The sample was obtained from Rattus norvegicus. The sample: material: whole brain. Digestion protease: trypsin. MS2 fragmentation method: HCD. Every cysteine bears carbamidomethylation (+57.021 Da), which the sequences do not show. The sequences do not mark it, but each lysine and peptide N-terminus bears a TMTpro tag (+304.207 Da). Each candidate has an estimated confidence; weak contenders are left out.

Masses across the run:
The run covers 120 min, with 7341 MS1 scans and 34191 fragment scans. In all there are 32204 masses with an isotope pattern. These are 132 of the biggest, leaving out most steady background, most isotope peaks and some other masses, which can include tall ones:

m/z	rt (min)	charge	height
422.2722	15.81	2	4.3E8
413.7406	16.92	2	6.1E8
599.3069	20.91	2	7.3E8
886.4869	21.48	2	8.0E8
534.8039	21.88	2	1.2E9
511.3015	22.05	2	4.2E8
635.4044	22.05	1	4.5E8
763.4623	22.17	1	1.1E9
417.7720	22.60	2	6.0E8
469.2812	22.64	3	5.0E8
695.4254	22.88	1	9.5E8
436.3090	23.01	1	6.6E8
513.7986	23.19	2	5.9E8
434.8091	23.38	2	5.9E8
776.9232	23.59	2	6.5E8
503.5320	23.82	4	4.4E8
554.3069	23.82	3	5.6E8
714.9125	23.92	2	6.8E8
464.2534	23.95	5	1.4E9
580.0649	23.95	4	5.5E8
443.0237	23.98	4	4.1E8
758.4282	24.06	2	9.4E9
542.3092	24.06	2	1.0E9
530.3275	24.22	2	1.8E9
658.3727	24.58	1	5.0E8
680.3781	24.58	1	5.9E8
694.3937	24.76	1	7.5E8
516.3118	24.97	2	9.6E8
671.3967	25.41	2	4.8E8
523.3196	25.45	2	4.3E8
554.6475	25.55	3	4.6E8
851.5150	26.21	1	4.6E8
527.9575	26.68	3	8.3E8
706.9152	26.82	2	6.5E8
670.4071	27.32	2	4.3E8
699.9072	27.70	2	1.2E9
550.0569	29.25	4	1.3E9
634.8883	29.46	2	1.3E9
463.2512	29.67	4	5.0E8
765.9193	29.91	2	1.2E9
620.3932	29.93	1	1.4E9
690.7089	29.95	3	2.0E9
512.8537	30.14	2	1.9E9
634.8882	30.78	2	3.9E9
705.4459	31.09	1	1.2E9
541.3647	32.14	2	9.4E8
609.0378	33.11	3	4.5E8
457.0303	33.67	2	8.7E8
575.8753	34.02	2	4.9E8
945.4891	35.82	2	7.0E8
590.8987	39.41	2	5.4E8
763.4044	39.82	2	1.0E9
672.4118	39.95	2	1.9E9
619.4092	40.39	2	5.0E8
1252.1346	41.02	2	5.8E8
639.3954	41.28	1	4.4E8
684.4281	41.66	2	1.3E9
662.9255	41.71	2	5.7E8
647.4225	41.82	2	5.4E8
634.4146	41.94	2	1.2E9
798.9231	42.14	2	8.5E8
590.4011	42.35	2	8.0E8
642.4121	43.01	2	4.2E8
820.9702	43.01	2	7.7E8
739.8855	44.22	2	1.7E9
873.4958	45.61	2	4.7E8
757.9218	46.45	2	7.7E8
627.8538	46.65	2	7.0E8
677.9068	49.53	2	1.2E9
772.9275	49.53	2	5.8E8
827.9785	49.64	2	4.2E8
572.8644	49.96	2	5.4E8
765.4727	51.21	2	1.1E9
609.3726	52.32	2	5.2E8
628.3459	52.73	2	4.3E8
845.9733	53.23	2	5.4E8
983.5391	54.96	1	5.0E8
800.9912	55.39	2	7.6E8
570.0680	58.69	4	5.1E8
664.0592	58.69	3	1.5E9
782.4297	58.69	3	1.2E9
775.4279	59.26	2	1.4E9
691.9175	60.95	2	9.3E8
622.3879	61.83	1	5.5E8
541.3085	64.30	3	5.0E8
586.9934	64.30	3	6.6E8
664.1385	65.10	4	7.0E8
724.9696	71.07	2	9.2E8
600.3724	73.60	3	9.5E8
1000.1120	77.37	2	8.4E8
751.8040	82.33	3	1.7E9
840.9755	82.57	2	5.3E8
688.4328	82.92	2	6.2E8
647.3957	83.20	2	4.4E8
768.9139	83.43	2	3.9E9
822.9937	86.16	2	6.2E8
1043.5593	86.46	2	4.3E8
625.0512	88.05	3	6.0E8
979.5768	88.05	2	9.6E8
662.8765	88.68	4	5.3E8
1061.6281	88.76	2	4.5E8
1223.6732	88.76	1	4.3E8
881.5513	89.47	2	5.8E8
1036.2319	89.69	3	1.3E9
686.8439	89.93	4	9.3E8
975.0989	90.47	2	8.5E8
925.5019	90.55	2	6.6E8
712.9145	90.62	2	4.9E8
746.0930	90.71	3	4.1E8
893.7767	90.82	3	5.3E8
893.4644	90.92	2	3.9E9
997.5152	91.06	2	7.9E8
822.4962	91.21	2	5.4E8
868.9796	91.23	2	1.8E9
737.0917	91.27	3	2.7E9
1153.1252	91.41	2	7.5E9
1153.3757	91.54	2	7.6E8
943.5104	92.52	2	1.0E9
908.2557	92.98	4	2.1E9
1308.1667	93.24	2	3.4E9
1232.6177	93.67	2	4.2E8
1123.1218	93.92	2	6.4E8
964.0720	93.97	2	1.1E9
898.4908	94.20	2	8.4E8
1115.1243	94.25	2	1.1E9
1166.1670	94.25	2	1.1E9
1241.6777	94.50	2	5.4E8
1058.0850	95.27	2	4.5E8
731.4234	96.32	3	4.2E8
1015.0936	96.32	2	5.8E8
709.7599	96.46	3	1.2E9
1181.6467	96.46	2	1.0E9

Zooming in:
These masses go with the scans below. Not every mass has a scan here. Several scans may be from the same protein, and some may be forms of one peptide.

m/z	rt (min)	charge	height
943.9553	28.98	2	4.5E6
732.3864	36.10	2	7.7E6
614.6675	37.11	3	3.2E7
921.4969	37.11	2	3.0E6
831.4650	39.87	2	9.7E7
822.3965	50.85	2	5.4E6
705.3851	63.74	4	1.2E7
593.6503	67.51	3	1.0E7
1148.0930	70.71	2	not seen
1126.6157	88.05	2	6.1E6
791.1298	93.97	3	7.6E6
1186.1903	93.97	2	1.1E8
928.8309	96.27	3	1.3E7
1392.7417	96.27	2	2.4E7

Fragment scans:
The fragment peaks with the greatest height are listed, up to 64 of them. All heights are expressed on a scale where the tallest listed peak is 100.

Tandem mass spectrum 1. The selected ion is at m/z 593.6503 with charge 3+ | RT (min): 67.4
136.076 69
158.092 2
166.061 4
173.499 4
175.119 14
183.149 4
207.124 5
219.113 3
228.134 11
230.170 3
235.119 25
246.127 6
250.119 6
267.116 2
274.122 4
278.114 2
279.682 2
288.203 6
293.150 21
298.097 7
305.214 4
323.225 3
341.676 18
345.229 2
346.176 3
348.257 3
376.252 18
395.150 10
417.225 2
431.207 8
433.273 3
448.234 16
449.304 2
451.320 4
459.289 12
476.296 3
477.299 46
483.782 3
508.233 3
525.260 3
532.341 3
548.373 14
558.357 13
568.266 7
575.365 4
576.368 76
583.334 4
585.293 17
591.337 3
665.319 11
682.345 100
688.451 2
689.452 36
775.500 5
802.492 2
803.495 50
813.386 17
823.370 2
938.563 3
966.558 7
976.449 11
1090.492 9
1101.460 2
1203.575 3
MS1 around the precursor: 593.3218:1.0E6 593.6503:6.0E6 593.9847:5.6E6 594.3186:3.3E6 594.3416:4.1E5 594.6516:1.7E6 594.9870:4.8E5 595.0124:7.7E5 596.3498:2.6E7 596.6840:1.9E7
Shortlist: {"ATVLNYMPHCIR": 0.99}
Fragment ions:
175.119,y1
288.203,y2
448.234,y3
585.293,y4
293.150,y4 2+
682.345,y5
341.676,y5 2+
813.386,y6
976.449,y7
1090.492,y8
1203.575,y9
376.252,b1
477.299,b2
576.368,b3
689.452,b4
803.495,b5
966.558,b6
158.092,y1-NH3
431.207,y3-NH3
568.266,y4-NH3
665.319,y5-NH3
459.289,b2-H2O
558.357,b3-H2O
348.257,a1
449.304,a2
548.373,a3
775.500,a5
938.563,a6
207.124,int. PH-CO
228.134,int. LN
235.119,int. PH
246.127,int. CI-CO
250.119,int. NY-CO
274.122,int. CI
278.114,int. NY
298.097,int. HC
395.150,int. PHC
508.233,int. PHCI
136.076,immonium Y
305.214,whole tag

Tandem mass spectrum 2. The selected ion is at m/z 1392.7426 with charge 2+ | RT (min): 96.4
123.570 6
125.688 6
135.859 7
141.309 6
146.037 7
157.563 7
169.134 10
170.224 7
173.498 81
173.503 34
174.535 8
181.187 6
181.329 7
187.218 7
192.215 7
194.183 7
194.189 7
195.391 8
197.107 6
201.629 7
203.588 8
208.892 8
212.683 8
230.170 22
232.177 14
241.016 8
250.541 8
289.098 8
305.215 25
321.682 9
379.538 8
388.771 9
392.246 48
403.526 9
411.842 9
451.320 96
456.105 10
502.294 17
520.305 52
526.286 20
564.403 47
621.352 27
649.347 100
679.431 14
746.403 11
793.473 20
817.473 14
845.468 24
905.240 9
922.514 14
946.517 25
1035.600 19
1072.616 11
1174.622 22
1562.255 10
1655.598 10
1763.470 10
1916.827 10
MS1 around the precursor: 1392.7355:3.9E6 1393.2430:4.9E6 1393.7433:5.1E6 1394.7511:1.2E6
Shortlist: {"SQEPVTLDFLDAELENDIK": 0.99}
Fragment ions:
451.320,y1
564.403,y2
679.431,y3
793.473,y4
922.514,y5
1035.600,y6
392.246,b1
520.305,b2
649.347,b3
746.403,b4
845.468,b5
946.517,b6
1174.622,b8
502.294,b2-H2O
621.352,a3
817.473,a5
526.286,int. PVTLD
305.215,whole tag

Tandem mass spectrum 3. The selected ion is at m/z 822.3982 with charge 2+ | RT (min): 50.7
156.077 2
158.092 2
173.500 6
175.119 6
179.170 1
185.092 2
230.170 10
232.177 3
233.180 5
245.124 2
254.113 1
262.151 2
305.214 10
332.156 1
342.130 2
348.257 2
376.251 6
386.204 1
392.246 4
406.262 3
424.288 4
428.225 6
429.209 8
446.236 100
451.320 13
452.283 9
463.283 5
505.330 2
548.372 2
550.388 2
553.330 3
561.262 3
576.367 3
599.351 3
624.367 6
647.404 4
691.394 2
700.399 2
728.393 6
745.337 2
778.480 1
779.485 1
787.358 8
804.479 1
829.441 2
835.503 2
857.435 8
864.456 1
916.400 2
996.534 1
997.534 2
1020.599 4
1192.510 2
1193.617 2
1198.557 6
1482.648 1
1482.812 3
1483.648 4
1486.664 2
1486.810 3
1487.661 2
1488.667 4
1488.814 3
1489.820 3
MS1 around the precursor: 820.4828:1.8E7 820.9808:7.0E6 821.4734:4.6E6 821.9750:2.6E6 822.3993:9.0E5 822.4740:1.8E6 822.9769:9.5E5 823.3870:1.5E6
Shortlist: {"FFEEPEDPSSR": 0.99}
Fragment ions:
175.119,y1
262.151,y2
446.236,y4
561.262,y5
787.358,y7
916.400,y8
1192.510,y10
452.283,b1
599.351,b2
728.393,b3
857.435,b4
1198.557,b7
158.092,y1-NH3
245.124,y2-NH3
332.156,y3-NH3
428.225,y4-H2O
429.209,y4-NH3
424.288,a1
700.399,a3
829.441,a4
185.092,int. PS
342.130,int. PED
305.214,whole tag

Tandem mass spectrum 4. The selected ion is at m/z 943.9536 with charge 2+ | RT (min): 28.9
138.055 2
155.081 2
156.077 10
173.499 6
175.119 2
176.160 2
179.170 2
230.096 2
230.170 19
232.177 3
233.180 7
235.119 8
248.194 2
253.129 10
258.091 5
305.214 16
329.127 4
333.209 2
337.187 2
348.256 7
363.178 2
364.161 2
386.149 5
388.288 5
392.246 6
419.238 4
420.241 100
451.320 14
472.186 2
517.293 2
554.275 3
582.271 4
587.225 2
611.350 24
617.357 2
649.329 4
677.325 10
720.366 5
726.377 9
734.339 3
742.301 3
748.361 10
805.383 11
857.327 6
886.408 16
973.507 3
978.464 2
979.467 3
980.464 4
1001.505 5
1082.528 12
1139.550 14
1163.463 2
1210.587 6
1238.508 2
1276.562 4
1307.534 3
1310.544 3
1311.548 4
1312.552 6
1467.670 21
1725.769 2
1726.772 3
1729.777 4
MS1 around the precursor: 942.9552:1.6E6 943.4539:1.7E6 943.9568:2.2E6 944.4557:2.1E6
Shortlist: {"DPCAGPVCDCK": 0.99}
Fragment ions:
451.320,y1
611.350,y2
726.377,y3
886.408,y4
1082.528,y6
1139.550,y7
1210.587,y8
1467.670,y10
734.339,y10 2+
420.241,b1
517.293,b2
677.325,b3
748.361,b4
805.383,b5
1001.505,b7
1276.562,b9
392.246,a1
649.329,a3
720.366,a4
973.507,a7
155.081,int. GP
230.096,int. PC-CO
258.091,int. PC
329.127,int. PCA
386.149,int. PCAG
472.186,int. PVCD
582.271,int. PCAGPV
305.214,whole tag

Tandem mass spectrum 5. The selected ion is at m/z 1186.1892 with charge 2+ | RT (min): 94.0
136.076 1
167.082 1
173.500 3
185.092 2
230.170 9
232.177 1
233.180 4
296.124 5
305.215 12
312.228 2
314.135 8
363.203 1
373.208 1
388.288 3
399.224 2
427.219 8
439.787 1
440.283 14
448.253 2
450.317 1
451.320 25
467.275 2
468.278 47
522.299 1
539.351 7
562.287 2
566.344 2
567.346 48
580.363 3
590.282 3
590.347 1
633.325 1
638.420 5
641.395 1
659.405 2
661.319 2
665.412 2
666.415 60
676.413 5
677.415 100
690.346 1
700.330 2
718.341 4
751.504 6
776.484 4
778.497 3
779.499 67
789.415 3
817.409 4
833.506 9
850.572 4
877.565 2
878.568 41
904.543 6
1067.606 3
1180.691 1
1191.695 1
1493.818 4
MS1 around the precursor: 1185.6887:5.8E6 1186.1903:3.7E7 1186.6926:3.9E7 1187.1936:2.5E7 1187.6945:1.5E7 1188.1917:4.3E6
Shortlist: {"YVVLVPSELYAGVPEK": 0.99}
Fragment ions:
451.320,y1
580.363,y2
677.415,y3
776.484,y4
833.506,y5
904.543,y6
1067.606,y7
1180.691,y8
1493.818,y11
468.278,b1
567.346,b2
666.415,b3
779.499,b4
878.568,b5
1191.695,b8
659.405,y3-H2O
440.283,a1
539.351,a2
638.420,a3
751.504,a4
850.572,a5
167.082,int. PS-H2O
185.092,int. PS
296.124,int. PSE-H2O
312.228,int. VVL
314.135,int. PSE
427.219,int. PSEL
590.282,int. PSELY
661.319,int. PSELYA
136.076,immonium Y
305.215,whole tag

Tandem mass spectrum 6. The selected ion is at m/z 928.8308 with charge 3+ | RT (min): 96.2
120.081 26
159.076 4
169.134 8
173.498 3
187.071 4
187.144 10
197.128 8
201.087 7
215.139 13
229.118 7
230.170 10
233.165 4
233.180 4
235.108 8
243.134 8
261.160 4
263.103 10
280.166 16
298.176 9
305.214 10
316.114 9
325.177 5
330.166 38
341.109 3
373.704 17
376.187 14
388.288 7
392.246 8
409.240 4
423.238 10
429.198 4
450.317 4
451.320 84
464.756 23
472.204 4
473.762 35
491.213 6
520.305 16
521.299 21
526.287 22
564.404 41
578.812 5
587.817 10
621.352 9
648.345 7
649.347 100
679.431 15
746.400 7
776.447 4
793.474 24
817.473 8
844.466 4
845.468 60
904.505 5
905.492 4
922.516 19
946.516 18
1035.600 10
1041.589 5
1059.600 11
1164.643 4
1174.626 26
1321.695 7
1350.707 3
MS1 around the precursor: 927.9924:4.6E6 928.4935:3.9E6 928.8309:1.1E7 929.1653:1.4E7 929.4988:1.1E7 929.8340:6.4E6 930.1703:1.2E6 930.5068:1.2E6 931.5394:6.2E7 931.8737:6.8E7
Same neutral mass as scan 2, at another charge and at about the same time. Shared peaks include scan 2's b6, b8, y1, y2, y3, y4, y5 and y6.
Shortlist: {"SQEPVTLDFLDAELENDIK": 0.99}
Fragment ions:
451.320,y1
564.404,y2
679.431,y3
793.474,y4
922.516,y5
1035.600,y6
1164.643,y7
1350.707,y9
392.246,b1
520.305,b2
649.347,b3
746.400,b4
845.468,b5
946.516,b6
1059.600,b7
1174.626,b8
1321.695,b9
776.447,y4-NH3
904.505,y5-H2O
905.492,y5-NH3
1041.589,b7-H2O
621.352,a3
817.473,a5
159.076,int. DA-CO
169.134,int. PV-CO
187.071,int. DA
187.144,int. TL-CO
197.128,int. PV
201.087,int. AE
215.139,int. TL
229.118,int. LD
233.165,int. FL-CO
235.108,int. DF-CO
243.134,int. EL
261.160,int. FL
263.103,int. DF
280.166,int. PVT-H2O
298.176,int. PVT
316.114,int. DAE
330.166,int. TLD
376.187,int. LDF
429.198,int. LDAE
472.204,int. LEND
491.213,int. DFLD
526.287,int. PVTLD
120.081,immonium F
305.214,whole tag

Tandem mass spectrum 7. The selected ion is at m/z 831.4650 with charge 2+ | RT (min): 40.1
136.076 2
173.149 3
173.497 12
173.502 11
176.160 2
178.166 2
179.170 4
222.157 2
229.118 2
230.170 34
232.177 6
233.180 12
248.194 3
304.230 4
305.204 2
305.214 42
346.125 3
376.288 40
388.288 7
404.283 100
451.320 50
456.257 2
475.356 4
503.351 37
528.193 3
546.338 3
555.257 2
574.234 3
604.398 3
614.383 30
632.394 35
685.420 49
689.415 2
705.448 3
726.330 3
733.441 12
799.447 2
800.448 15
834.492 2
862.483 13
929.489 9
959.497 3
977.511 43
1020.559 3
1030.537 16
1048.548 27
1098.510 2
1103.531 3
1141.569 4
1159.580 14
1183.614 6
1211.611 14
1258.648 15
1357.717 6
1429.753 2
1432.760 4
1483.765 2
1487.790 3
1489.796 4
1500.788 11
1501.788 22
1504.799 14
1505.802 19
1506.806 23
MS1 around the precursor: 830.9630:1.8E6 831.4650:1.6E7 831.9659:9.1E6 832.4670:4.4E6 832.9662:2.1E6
Shortlist: {"VVETEDAYK": 0.99}
Fragment ions:
451.320,y1
614.383,y2
685.420,y3
800.448,y4
929.489,y5
1030.537,y6
1159.580,y7
1258.648,y8
404.283,b1
503.351,b2
632.394,b3
733.441,b4
862.483,b5
977.511,b6
1048.548,b7
1211.611,b8
1141.569,y7-H2O
959.497,b6-H2O
376.288,a1
475.356,a2
604.398,a3
705.448,a4
834.492,a5
1020.559,a7
1183.614,a8
229.118,int. VE
346.125,int. TED
136.076,immonium Y
305.214,whole tag

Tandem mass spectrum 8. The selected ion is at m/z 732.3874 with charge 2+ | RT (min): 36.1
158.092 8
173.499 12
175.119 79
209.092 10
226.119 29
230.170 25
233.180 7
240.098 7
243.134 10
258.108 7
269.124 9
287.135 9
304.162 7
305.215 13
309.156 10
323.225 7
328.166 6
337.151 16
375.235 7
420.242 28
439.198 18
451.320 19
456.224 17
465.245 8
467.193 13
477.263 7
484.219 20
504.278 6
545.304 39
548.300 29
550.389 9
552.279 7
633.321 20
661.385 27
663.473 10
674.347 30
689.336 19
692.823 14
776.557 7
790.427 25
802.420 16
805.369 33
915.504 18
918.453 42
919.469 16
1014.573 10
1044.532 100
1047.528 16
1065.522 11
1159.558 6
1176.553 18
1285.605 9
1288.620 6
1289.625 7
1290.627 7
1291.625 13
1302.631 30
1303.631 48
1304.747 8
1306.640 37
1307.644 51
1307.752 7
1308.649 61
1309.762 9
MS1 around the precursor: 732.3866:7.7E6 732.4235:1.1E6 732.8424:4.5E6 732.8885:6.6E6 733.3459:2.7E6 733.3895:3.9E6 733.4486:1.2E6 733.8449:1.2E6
Shortlist: {"DGALEEQIER": 0.99}
Fragment ions:
175.119,y1
304.162,y2
545.304,y4
674.347,y5
1044.532,y9
420.242,b1
477.263,b2
548.300,b3
661.385,b4
790.427,b5
919.469,b6
1047.528,b7
158.092,y1-NH3
287.135,y2-NH3
305.215,whole tag

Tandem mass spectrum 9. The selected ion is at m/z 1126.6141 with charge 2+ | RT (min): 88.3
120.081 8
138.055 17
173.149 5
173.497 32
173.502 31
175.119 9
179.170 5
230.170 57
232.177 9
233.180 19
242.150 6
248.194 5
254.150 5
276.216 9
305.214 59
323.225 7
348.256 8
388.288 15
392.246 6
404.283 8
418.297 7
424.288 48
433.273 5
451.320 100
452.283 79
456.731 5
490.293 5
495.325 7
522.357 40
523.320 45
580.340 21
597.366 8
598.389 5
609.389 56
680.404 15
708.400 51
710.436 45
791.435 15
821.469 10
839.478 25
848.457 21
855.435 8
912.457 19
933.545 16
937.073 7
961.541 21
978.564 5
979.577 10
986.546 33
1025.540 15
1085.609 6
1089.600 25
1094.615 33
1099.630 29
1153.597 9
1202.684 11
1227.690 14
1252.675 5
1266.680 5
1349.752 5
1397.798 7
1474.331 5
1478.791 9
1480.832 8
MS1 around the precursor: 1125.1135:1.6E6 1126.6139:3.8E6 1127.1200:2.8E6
Shortlist: {"FAGQM(+15.99)GIQLFETSAK": 0.99}
Fragment ions:
451.320,y1
522.357,y2
609.389,y3
710.436,y4
839.478,y5
986.546,y6
1099.630,y7
1227.690,y8
1397.798,y10
452.283,b1
523.320,b2
580.340,b3
708.400,b4
855.435,b5
912.457,b6
1025.540,b7
1153.597,b8
1266.680,b9
821.469,y5-H2O
1480.832,y11-CH4SO
791.435,b5-CH4SO
848.457,b6-CH4SO
961.541,b7-CH4SO
1089.600,b8-CH4SO
1202.684,b9-CH4SO
1349.752,b10-CH4SO
1478.791,b11-CH4SO
424.288,a1
495.325,a2
680.404,a4
1094.615,precursor-CH4SO 2+
242.150,int. IQ
120.081,immonium F
305.214,whole tag

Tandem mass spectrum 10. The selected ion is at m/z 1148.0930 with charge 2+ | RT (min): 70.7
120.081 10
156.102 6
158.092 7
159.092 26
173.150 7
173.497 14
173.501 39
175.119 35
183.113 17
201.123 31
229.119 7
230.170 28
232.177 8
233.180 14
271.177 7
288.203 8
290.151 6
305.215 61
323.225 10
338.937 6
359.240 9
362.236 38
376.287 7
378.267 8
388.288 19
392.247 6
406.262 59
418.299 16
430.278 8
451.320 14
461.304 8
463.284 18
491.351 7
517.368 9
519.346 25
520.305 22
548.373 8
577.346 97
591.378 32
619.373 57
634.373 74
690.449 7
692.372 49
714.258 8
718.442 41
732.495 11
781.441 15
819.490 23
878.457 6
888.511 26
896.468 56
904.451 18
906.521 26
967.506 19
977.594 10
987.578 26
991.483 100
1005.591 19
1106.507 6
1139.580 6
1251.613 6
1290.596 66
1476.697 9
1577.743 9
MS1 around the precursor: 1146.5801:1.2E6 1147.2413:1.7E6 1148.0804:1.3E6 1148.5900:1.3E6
Shortlist: {"GTGVVTSVPSDSPDDFAALR": 0.99}
Fragment ions:
175.119,y1
288.203,y2
359.240,y3
430.278,y4
577.346,y5
692.372,y6
904.451,y8
991.483,y9
1106.507,y10
1290.596,y12
1476.697,y14
1577.743,y15
362.236,b1
463.284,b2
520.305,b3
619.373,b4
718.442,b5
819.490,b6
906.521,b7
1005.591,b8
158.092,y1-NH3
271.177,y2-NH3
888.511,b7-H2O
987.578,b8-H2O
591.378,a4
690.449,a5
977.594,a8
1139.580,precursor-NH3 2+
183.113,int. VT-H2O
201.123,int. VT
290.151,int. FAA
120.081,immonium F
305.215,whole tag

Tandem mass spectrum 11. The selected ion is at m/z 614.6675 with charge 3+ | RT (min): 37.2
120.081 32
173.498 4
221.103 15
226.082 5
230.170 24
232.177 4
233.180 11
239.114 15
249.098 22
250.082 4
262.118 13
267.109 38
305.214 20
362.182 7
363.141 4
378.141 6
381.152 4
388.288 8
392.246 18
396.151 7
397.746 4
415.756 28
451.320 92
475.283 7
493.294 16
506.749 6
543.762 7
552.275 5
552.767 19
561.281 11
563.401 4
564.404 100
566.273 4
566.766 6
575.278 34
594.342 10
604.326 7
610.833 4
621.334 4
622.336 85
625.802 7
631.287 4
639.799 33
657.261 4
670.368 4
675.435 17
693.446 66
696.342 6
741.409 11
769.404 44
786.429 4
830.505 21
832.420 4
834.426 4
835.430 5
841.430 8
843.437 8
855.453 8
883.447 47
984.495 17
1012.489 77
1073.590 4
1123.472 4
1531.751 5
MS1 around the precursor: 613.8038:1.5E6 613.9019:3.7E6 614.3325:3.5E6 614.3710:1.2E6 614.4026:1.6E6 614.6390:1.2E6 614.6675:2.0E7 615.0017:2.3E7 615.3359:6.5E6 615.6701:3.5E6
Shortlist: {"STEFNEHELK": 0.99}
Fragment ions:
451.320,y1
564.404,y2
693.446,y3
830.505,y4
415.756,y4 2+
1073.590,y6
610.833,y7 2+
392.246,b1
493.294,b2
622.336,b3
769.404,b4
883.447,b5
1012.489,b6
575.278,b7 2+
639.799,b8 2+
696.342,b9 2+
675.435,y3-H2O
475.283,b2-H2O
604.326,b3-H2O
566.273,b7-H2O 2+
566.766,b7-NH3 2+
631.287,b8-NH3 2+
594.342,a3
741.409,a4
855.453,a5
984.495,a6
239.114,int. EH-CO
249.098,int. EH-H2O
262.118,int. FN
267.109,int. EH
363.141,int. NEH-H2O
378.141,int. EHE-H2O
381.152,int. NEH
396.151,int. EHE
120.081,immonium F
305.214,whole tag

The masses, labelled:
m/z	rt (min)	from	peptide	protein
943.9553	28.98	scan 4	DPCAGPVCDCK	Cacna2d1
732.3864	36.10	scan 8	DGALEEQIER	Ncbp1
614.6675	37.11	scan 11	STEFNEHELK	Vsnl1
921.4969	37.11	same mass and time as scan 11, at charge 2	STEFNEHELK	Vsnl1
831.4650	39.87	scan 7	VVETEDAYK	Rab35
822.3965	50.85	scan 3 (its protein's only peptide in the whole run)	FFEEPEDPSSR	Ppp2r2d (rests on one peptide)
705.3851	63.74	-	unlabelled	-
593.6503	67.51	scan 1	ATVLNYMPHCIR	A1m
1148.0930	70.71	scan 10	GTGVVTSVPSDSPDDFAALR	Lars1
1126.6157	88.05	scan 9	FAGQM(+15.99)GIQLFETSAK	Rab35
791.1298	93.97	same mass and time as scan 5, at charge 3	YVVLVPSELYAGVPEK	A1m
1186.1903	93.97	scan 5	YVVLVPSELYAGVPEK	A1m
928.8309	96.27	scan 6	SQEPVTLDFLDAELENDIK	Cacna2d1
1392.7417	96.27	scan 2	SQEPVTLDFLDAELENDIK	Cacna2d1

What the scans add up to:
- Scans 1 and 5: 2 peptides of Alpha-1-macroglobulin (A1m, Q63041). These scans cover residues 31-46 and 826-837 of its 1500 residues.
- Scans 2, 4 and 6: 2 peptides of Voltage-dependent calcium channel subunit alpha-2/delta-1 (Cacna2d1, P54290). These scans cover residues 533-551 and 820-830 of its 1091 residues.
- Scans 7 and 9: 2 peptides of Ras-related protein Rab-35 (Rab35, Q5U316). These scans cover residues 129-152 of its 201 residues.